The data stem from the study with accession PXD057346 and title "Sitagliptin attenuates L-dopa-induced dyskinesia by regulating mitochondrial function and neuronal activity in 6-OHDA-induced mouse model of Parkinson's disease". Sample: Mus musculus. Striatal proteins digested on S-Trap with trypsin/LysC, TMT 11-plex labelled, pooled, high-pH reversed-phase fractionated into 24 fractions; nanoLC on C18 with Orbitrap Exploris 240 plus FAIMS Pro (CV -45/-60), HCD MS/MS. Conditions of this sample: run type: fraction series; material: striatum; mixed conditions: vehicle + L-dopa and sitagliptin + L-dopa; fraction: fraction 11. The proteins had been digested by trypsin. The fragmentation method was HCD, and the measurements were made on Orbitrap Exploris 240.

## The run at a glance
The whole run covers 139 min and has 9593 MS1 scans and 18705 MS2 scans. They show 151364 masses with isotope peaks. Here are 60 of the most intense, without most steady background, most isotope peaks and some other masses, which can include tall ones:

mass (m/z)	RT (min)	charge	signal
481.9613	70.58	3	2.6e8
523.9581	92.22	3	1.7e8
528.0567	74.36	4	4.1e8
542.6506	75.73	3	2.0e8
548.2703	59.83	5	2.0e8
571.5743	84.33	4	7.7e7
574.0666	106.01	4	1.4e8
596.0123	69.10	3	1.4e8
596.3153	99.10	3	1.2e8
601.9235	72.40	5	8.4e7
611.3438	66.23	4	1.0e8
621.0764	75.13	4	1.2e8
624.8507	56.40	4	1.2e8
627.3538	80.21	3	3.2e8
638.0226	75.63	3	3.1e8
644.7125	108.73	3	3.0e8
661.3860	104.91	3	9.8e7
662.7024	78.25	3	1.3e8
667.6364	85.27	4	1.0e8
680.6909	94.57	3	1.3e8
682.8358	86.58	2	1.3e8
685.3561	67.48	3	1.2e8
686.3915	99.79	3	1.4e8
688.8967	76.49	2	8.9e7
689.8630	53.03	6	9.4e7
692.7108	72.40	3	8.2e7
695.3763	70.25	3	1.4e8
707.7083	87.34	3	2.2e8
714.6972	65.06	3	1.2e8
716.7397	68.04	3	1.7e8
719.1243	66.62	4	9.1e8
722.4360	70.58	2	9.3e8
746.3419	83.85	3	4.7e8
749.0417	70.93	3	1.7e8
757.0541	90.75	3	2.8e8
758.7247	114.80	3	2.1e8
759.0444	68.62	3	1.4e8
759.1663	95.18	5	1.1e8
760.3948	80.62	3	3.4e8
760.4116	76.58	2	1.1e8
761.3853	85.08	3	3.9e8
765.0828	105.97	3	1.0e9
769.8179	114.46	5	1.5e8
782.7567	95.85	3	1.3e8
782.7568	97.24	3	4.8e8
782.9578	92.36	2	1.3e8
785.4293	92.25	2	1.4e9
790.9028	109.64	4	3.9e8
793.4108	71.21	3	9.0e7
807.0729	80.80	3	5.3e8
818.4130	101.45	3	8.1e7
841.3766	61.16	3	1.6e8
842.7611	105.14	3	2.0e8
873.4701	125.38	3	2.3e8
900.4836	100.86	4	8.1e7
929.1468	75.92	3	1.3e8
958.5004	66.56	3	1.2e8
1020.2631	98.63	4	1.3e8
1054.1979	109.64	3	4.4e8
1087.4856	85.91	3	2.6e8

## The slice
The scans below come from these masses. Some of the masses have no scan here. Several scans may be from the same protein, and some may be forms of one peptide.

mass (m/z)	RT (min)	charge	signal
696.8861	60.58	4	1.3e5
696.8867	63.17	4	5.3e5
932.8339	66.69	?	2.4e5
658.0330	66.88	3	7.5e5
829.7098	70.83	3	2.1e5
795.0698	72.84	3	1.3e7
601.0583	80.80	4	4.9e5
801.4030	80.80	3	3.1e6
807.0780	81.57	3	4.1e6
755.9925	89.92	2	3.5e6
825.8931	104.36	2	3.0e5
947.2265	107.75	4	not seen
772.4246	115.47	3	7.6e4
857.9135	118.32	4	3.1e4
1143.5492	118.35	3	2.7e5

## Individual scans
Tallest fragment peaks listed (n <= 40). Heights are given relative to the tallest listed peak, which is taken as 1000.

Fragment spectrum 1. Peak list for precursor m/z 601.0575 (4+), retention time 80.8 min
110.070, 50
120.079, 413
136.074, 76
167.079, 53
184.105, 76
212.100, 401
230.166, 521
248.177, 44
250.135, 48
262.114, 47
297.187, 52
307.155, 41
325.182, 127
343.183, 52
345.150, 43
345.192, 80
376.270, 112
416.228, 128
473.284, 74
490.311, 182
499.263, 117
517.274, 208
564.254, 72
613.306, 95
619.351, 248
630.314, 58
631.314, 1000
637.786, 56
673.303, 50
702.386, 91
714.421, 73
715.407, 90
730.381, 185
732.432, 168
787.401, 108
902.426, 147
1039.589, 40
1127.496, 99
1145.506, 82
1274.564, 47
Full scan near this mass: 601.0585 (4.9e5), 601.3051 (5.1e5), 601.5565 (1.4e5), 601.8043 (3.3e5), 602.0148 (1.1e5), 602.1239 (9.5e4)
Shortlist: {"[TMT6plex]-DATNVGDE[Dehydrated]GGFAPNILENK[TMT6plex]": "fair, 80%"}
Fragment assignments:
| m/z | ion |
|---|---|
| 120.079 | F immonium |
| 184.105 | int(PN-CO) |
| 212.100 | int(PN) |
| 230.166 | tag ion |
| 262.114 | int(GGF) |
| 325.182 | int(PNI) |
| 345.192 | b1 |
| 376.270 | y1 |
| 416.228 | b2 |
| 473.284 | y2-NH3 |
| 490.311 | y2 |
| 499.263 | b3-H2O |
| 517.274 | b3 |
| 613.306 | b4-H2O |
| 619.351 | y3 |
| 631.314 | b4 |
| 702.386 | a5 |
| 714.421 | y4-H2O |
| 715.407 | y4-NH3 |
| 730.381 | b5 |
| 732.432 | y4 |
| 787.401 | b6 |
| 902.426 | b7 |
| 1039.589 | y7-NH3 |
| 1127.496 | b10 |
| 1274.564 | b11 |

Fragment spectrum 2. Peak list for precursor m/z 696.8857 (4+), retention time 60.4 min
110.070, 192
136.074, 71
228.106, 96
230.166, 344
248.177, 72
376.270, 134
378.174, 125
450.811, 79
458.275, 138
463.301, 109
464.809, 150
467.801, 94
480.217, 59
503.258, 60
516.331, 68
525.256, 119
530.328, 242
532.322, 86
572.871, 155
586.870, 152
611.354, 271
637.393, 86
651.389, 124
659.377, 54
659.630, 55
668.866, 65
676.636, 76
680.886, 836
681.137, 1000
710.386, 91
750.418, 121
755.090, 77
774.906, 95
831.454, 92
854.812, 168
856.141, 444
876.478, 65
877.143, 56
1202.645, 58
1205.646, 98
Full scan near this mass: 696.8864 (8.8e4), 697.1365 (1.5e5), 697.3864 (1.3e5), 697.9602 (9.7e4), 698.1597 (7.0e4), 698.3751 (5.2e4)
Shortlist: {"[TMT6plex]-IDK[TMT6plex]LMIEM[Oxidation]DGTENK[TMT6plex]SK[TMT6plex]": "firm, 99%"}
Fragment assignments:
| m/z | ion |
|---|---|
| 230.166 | tag ion |
| 376.270 | y1 |
| 458.275 | b2 |
| 463.301 | y2 |
| 464.809 | b4²⁺ |
| 467.801 | y4²⁺ |
| 530.328 | b5²⁺ |
| 532.322 | y5²⁺ |
| 586.870 | b6²⁺ |
| 611.354 | y7²⁺ |
| 651.389 | b7²⁺ |
| 668.866 | y8²⁺ |
| 680.886 | precursor-CH4SO⁴⁺ |
| 681.137 | precursor-CH4SO⁴⁺ M+1 |

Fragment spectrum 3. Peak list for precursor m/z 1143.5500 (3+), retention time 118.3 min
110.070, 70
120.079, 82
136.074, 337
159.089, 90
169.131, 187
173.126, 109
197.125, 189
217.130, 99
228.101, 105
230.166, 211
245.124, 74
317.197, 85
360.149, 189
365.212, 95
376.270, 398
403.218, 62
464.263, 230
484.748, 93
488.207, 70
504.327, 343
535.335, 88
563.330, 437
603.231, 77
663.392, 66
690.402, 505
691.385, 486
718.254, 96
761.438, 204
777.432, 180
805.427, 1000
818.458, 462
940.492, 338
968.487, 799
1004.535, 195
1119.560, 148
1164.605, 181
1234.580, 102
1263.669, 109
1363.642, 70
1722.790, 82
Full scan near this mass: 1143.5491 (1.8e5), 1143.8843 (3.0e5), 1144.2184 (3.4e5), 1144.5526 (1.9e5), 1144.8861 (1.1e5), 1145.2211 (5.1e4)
Shortlist: {"[TMT6plex]-SFVQNYPVVSIEDPFDQDDWGAWQK[TMT6plex]": "firm, 99%"}
Fragment assignments:
| m/z | ion |
|---|---|
| 120.079 | F immonium |
| 136.074 | Y immonium |
| 159.089 | W immonium |
| 169.131 | int(PV-CO) |
| 197.125 | int(PV) |
| 217.130 | int(PF-CO) |
| 230.166 | tag ion |
| 245.124 | int(PF) |
| 317.197 | b1 |
| 360.149 | int(DPF) |
| 376.270 | y1 |
| 464.263 | b2 |
| 488.207 | int(PFDQ) |
| 504.327 | y2 |
| 535.335 | a3 |
| 563.330 | b3 |
| 603.231 | int(PFDQD) |
| 663.392 | a4 |
| 690.402 | y3 |
| 691.385 | b4 |
| 718.254 | int(PFDQDD) |
| 761.438 | y4 |
| 777.432 | a5 |
| 805.427 | b5 |
| 818.458 | y5 |
| 940.492 | a6 |
| 968.487 | b6 |
| 1004.535 | y6 |
| 1119.560 | y7 |
| 1164.605 | b8 |
| 1234.580 | y8 |
| 1263.669 | b9 |

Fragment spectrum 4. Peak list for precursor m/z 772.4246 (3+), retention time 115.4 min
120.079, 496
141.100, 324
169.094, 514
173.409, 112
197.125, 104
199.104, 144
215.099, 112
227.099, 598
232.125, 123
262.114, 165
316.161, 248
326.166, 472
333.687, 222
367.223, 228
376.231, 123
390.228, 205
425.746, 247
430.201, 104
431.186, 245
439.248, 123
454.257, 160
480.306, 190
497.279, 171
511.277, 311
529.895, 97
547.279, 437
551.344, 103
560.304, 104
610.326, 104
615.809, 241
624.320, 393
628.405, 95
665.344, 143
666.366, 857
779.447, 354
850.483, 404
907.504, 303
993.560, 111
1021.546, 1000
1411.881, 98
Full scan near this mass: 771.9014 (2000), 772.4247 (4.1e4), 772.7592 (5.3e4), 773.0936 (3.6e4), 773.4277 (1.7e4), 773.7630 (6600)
Shortlist: {"[TMT6plex]-HIADLAGNPEVILPVPAFNV": "firm, 99%"}
Fragment assignments:
| m/z | ion |
|---|---|
| 120.079 | F immonium |
| 141.100 | int(PA-CO) |
| 169.094 | int(PA) |
| 197.125 | int(PV) |
| 199.104 | int(PE-CO) |
| 215.099 | y2-NH3 |
| 227.099 | int(PE) |
| 232.125 | y2 |
| 262.114 | int(FN) |
| 316.161 | int(PAF) |
| 326.166 | int(PEV) |
| 333.687 | b4²⁺ |
| 367.223 | b1 |
| 390.228 | b5²⁺ |
| 425.746 | b6²⁺ |
| 430.201 | int(PAFN) |
| 439.248 | int(PEVI) |
| 454.257 | b7²⁺ |
| 480.306 | b2 |
| 511.277 | b8²⁺ |
| 547.279 | y5 |
| 551.344 | b3 |
| 615.809 | b10-NH3²⁺ |
| 624.320 | b10²⁺ |
| 665.344 | b11-NH3²⁺ |
| 666.366 | b4 |
| 779.447 | b5 |
| 850.483 | b6 |
| 907.504 | b7 |
| 1021.546 | b8 |

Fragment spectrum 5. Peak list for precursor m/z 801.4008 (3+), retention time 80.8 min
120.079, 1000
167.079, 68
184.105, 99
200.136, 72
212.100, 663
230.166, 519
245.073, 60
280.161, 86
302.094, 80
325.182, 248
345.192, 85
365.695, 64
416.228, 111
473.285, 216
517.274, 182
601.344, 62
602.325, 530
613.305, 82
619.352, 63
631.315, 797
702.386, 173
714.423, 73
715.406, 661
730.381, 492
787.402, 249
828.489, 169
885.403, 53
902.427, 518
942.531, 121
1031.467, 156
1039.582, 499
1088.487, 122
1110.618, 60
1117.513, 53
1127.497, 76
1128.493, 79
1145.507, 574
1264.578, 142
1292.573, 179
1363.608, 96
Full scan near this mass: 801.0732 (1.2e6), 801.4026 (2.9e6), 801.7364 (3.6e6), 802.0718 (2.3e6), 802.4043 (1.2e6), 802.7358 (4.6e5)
Shortlist: {"[TMT6plex]-DATNVGDEGGFAPNILEN[Ammonia-loss]K[TMT6plex]": "fair, 75%"}
Fragment assignments:
| m/z | ion |
|---|---|
| 120.079 | F immonium |
| 184.105 | int(PN-CO) |
| 212.100 | int(PN) |
| 230.166 | tag ion |
| 245.073 | int(DE) |
| 302.094 | int(GDE) |
| 325.182 | int(PNI) |
| 345.192 | b1 |
| 416.228 | b2 |
| 473.285 | y2 |
| 517.274 | b3 |
| 602.325 | y3 |
| 613.305 | b4-H2O |
| 631.315 | b4 |
| 702.386 | a5 |
| 715.406 | y4 |
| 730.381 | b5 |
| 787.402 | b6 |
| 828.489 | y5 |
| 885.403 | b7-NH3 |
| 902.427 | b7 |
| 942.531 | y6 |
| 1031.467 | b8 |
| 1039.582 | y7 |
| 1088.487 | b9 |
| 1110.618 | y8 |
| 1117.513 | a10 |
| 1127.497 | b10-H2O |
| 1128.493 | b10-H2O M+1 |
| 1145.507 | b10 |
| 1264.578 | a11 |
| 1292.573 | b11 |
| 1363.608 | b12 |

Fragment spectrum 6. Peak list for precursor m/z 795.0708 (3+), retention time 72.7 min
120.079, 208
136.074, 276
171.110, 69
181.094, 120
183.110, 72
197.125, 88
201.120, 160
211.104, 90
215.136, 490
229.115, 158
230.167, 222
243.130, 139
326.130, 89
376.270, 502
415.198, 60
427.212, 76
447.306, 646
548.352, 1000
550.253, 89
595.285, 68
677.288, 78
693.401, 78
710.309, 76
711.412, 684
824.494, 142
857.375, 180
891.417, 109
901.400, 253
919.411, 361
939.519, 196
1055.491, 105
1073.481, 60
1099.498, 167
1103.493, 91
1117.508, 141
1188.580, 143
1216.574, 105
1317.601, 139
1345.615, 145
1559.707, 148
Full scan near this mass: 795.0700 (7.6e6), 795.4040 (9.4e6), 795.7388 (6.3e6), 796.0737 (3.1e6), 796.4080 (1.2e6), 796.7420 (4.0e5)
Shortlist: {"EIFDSRGNPTVEVDLYTAK[TMT6plex]": "firm, 99%"}
Fragment assignments:
| m/z | ion |
|---|---|
| 120.079 | F immonium |
| 136.074 | Y immonium |
| 183.110 | int(TV-H2O) |
| 201.120 | int(TV) |
| 211.104 | int(VE-H2O) |
| 215.136 | a2 |
| 229.115 | int(VE) |
| 230.167 | tag ion |
| 243.130 | b2 |
| 376.270 | y1 |
| 415.198 | int(SRGN) |
| 427.212 | int(PTVE) |
| 447.306 | y2 |
| 548.352 | y3 |
| 550.253 | b10-H2O²⁺ |
| 693.401 | y4-H2O |
| 711.412 | y4 |
| 824.494 | y5 |
| 891.417 | a8 |
| 901.400 | b8-H2O |
| 919.411 | b8 |
| 939.519 | y6 |
| 1099.498 | b10-H2O |
| 1117.508 | b10 |
| 1188.580 | a11 |
| 1216.574 | b11 |
| 1345.615 | b12 |
| 1559.707 | b14 |

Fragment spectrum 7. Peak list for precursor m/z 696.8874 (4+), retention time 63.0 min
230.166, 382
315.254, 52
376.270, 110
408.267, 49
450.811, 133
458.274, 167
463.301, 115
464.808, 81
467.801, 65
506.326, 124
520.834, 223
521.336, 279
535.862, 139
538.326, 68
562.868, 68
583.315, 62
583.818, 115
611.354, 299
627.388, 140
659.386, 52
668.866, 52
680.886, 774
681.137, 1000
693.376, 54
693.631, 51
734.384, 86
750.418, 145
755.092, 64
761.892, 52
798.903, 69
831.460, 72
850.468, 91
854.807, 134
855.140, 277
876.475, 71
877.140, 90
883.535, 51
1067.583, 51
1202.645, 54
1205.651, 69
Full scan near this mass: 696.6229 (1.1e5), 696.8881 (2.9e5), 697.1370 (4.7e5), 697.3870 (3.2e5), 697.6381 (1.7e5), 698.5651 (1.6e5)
Same precursor as scan 2, but 3 min later. A modification may sit on another residue here, which would move the fragments between the two sites. The peaks in common include that scan's b2, b4²⁺, y1, y2, y4²⁺, y7²⁺ and y8²⁺.
Shortlist: {"[TMT6plex]-IDK[TMT6plex]LM[Oxidation]IEMDGTENK[TMT6plex]SK[TMT6plex]": "firm, 99%"}
Fragment assignments:
| m/z | ion |
|---|---|
| 230.166 | tag ion |
| 315.254 | a1 |
| 376.270 | y1 |
| 408.267 | b3²⁺ |
| 458.274 | b2 |
| 463.301 | y2 |
| 464.808 | b4²⁺ |
| 467.801 | y4²⁺ |
| 538.326 | b5²⁺ |
| 611.354 | y7²⁺ |
| 659.386 | b7²⁺ |
| 668.866 | y8²⁺ |
| 680.886 | precursor-CH4SO⁴⁺ |
| 681.137 | precursor-CH4SO⁴⁺ M+1 |
| 734.384 | y9²⁺ |
| 798.903 | y10²⁺ |

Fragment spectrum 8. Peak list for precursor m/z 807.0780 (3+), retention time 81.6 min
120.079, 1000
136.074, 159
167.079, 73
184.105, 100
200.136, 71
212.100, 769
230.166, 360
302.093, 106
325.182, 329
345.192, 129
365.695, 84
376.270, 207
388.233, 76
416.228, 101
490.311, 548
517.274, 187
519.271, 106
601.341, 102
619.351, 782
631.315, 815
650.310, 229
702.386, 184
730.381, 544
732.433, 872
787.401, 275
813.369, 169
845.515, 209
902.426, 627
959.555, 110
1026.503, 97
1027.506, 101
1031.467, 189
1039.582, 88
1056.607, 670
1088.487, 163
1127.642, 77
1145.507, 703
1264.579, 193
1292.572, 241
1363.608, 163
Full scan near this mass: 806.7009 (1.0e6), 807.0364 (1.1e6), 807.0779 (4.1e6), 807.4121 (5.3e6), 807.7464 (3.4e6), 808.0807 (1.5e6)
Shortlist: {"[TMT6plex]-DATNVGDEGGFAPNILENK[TMT6plex]": "firm, 99%"}
Fragment assignments:
| m/z | ion |
|---|---|
| 120.079 | F immonium |
| 184.105 | int(PN-CO) |
| 212.100 | int(PN) |
| 230.166 | tag ion |
| 302.093 | int(GDE) |
| 325.182 | int(PNI) |
| 345.192 | b1 |
| 376.270 | y1 |
| 388.233 | a2 |
| 416.228 | b2 |
| 490.311 | y2 |
| 517.274 | b3 |
| 601.341 | y3-H2O |
| 619.351 | y3 |
| 631.315 | b4 |
| 702.386 | a5 |
| 730.381 | b5 |
| 732.433 | y4 |
| 787.401 | b6 |
| 845.515 | y5 |
| 902.426 | b7 |
| 959.555 | y6 |
| 1031.467 | b8 |
| 1039.582 | y7-NH3 |
| 1056.607 | y7 |
| 1088.487 | b9 |
| 1127.642 | y8 |
| 1145.507 | b10 |
| 1264.579 | a11 |
| 1292.572 | b11 |
| 1363.608 | b12 |

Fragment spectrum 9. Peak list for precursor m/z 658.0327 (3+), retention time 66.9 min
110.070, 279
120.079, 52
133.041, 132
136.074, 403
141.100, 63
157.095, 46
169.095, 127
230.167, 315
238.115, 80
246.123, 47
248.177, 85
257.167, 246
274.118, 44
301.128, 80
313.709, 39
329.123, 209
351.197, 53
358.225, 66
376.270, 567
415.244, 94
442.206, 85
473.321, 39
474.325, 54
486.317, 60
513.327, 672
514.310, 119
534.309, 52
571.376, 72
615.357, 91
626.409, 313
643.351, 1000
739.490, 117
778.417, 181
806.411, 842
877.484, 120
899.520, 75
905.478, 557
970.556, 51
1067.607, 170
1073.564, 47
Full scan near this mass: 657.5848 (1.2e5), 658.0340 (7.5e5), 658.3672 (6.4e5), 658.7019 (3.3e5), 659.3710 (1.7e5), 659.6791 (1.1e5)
Shortlist: {"[TMT6plex]-QGVEYVPAC[Carbamidomethyl]LLHK[TMT6plex]": "firm, 99%"}
Fragment assignments:
| m/z | ion |
|---|---|
| 110.070 | H immonium |
| 133.041 | C(cam) immonium |
| 136.074 | Y immonium |
| 141.100 | int(PA-CO) |
| 157.095 | int(GV) |
| 169.095 | int(PA) |
| 230.167 | tag ion |
| 246.123 | int(C[Carbamidomethyl]L-CO) |
| 257.167 | y2²⁺ |
| 274.118 | int(C[Carbamidomethyl]L) |
| 313.709 | y3²⁺ |
| 329.123 | int(PAC[Carbamidomethyl]) |
| 358.225 | b1 |
| 376.270 | y1 |
| 415.244 | b2 |
| 442.206 | int(PAC[Carbamidomethyl]L) |
| 486.317 | a3 |
| 513.327 | y2 |
| 514.310 | b3 |
| 534.309 | y7²⁺ |
| 615.357 | a4 |
| 626.409 | y3 |
| 643.351 | b4 |
| 739.490 | y4 |
| 778.417 | a5 |
| 806.411 | b5 |
| 877.484 | a6 |
| 899.520 | y5 |
| 905.478 | b6 |
| 970.556 | y6 |
| 1067.607 | y7 |
| 1073.564 | b8 |

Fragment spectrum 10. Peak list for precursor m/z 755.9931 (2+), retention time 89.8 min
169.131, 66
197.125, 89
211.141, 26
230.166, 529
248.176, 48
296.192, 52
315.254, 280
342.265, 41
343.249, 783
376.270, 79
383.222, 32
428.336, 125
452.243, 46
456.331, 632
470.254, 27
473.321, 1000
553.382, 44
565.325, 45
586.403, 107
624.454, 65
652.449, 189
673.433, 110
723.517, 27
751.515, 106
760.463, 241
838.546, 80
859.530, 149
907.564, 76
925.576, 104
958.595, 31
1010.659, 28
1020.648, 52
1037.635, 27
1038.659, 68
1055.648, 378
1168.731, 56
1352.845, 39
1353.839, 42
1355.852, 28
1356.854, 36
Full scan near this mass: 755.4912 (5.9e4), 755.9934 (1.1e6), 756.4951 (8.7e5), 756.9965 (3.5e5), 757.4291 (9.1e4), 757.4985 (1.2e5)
Shortlist: {"[TMT6plex]-LLPVVSSLPK[TMT6plex]": "firm, 99%"}
Fragment assignments:
| m/z | ion |
|---|---|
| 169.131 | int(PV-CO) |
| 197.125 | int(PV) |
| 211.141 | int(LP) |
| 230.166 | tag ion |
| 296.192 | int(PVV) |
| 315.254 | a1 |
| 343.249 | b1 |
| 376.270 | y1 |
| 383.222 | int(PVVS) |
| 428.336 | a2 |
| 456.331 | b2 |
| 470.254 | int(PVVSS) |
| 473.321 | y2 |
| 553.382 | b3 |
| 586.403 | y3 |
| 624.454 | a4 |
| 652.449 | b4 |
| 673.433 | y4 |
| 723.517 | a5 |
| 751.515 | b5 |
| 760.463 | y5 |
| 838.546 | b6 |
| 859.530 | y6 |
| 907.564 | b7-H2O |
| 925.576 | b7 |
| 958.595 | y7 |
| 1010.659 | a8 |
| 1020.648 | b8-H2O |
| 1037.635 | y8-H2O |
| 1038.659 | b8 |
| 1055.648 | y8 |
| 1168.731 | y9 |

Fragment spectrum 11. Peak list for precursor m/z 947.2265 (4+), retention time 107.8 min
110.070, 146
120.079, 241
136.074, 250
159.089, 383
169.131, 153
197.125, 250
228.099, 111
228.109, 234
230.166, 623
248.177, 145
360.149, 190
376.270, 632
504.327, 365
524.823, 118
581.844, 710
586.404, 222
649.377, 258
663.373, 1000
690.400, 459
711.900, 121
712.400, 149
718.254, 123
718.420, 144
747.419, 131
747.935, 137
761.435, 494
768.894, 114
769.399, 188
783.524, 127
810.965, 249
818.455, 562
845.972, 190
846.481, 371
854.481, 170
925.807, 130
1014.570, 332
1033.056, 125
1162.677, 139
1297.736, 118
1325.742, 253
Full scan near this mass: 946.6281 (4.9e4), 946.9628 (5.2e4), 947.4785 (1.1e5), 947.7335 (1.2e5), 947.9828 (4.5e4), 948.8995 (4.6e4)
Relative to scan 3, this peptide measures about 357.25 Da heavier. The peaks in common include that scan's y1, y2, y3 and y5. Moved by the same mass: scan 3's b5 to 1162.677 (b6 here), b6 to 1325.742 (b7 here).
Shortlist: {"[TMT6plex]-K[TMT6plex]SFVQNYPVVSIEDPFDQDDWGAWQK[TMT6plex]": "good, 90%"}
Fragment assignments:
| m/z | ion |
|---|---|
| 120.079 | F immonium |
| 136.074 | Y immonium |
| 159.089 | W immonium |
| 169.131 | int(PV-CO) |
| 197.125 | int(PV) |
| 230.166 | tag ion |
| 360.149 | int(DPF) |
| 376.270 | y1 |
| 504.327 | y2 |
| 524.823 | b5²⁺ |
| 581.844 | b6²⁺ |
| 663.373 | b7²⁺ |
| 690.400 | y3 |
| 711.900 | b8²⁺ |
| 712.400 | b8²⁺ M+1 |
| 718.254 | int(PFDQDD) |
| 761.435 | b9²⁺ |
| 810.965 | b10²⁺ |
| 818.455 | y5 |
| 845.972 | b11-NH3²⁺ |
| 846.481 | b11-NH3²⁺ M+1 |
| 854.481 | b11²⁺ |
| 1033.056 | b14²⁺ |
| 1162.677 | b6 |
| 1325.742 | b7 |

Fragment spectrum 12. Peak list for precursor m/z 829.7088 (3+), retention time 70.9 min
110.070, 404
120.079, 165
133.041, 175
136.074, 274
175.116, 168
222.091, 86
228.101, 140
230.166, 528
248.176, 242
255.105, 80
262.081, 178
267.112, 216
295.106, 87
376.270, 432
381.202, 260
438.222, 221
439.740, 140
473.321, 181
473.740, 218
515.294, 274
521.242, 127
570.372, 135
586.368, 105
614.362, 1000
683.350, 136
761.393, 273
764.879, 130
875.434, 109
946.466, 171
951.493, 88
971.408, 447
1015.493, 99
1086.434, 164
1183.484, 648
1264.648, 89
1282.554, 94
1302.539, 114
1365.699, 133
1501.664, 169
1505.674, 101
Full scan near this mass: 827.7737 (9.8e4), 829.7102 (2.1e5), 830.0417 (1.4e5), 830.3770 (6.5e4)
Shortlist: {"[TMT6plex]-GDLVM[Oxidation]NAC[Carbamidomethyl]VVPDGTYEVC[Carbamidomethyl]SR": "firm, 99%"}
Fragment assignments:
| m/z | ion |
|---|---|
| 133.041 | C(cam) immonium |
| 136.074 | Y immonium |
| 175.116 | y1 |
| 230.166 | tag ion |
| 262.081 | int(M[Oxidation]N) |
| 515.294 | b3 |
| 521.242 | y4 |
| 586.368 | a4 |
| 614.362 | b4 |
| 761.393 | b5 |
| 875.434 | b6 |
| 946.466 | b7 |
| 971.408 | y8 |
| 1086.434 | y9 |
| 1183.484 | y10 |
| 1282.554 | y11 |

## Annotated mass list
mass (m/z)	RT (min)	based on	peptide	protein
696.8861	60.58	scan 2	[TMT6plex]-IDK[TMT6plex]LMIEM[Oxidation]DGTENK[TMT6plex]SK[TMT6plex]	Eno1
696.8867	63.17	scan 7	[TMT6plex]-IDK[TMT6plex]LM[Oxidation]IEMDGTENK[TMT6plex]SK[TMT6plex]	Eno1
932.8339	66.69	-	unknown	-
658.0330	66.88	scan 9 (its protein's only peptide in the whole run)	[TMT6plex]-QGVEYVPAC[Carbamidomethyl]LLHK[TMT6plex]	Surf2 (rests on one peptide)
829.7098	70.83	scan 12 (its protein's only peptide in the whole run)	[TMT6plex]-GDLVM[Oxidation]NAC[Carbamidomethyl]VVPDGTYEVC[Carbamidomethyl]SR	Bltp1 (rests on one peptide)
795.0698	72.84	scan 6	EIFDSRGNPTVEVDLYTAK[TMT6plex]	Eno1
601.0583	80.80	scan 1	[TMT6plex]-DATNVGDE[Dehydrated]GGFAPNILENK[TMT6plex] (uncertain)	Eno1, if the peptide is right
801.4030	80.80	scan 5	[TMT6plex]-DATNVGDEGGFAPNILEN[Ammonia-loss]K[TMT6plex] (uncertain)	Eno1, if the peptide is right
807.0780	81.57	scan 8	[TMT6plex]-DATNVGDEGGFAPNILENK[TMT6plex]	Eno1
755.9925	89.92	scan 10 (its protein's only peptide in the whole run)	[TMT6plex]-LLPVVSSLPK[TMT6plex]	Nwd2 (rests on one peptide)
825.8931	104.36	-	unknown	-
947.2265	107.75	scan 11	[TMT6plex]-K[TMT6plex]SFVQNYPVVSIEDPFDQDDWGAWQK[TMT6plex]	Eno1
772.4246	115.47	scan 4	[TMT6plex]-HIADLAGNPEVILPVPAFNV	Eno1
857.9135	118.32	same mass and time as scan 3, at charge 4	[TMT6plex]-SFVQNYPVVSIEDPFDQDDWGAWQK[TMT6plex]	Eno1
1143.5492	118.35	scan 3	[TMT6plex]-SFVQNYPVVSIEDPFDQDDWGAWQK[TMT6plex]	Eno1

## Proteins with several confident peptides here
- Scans 2, 3, 4, 6, 7, 8 and 11: 6 peptides of Alpha-enolase (Eno1, P17182). These scans cover residues 10-28, 90-105, 133-152, 203-221 and 281-306 of its 434 residues. Scans 1 and 5 may belong here too.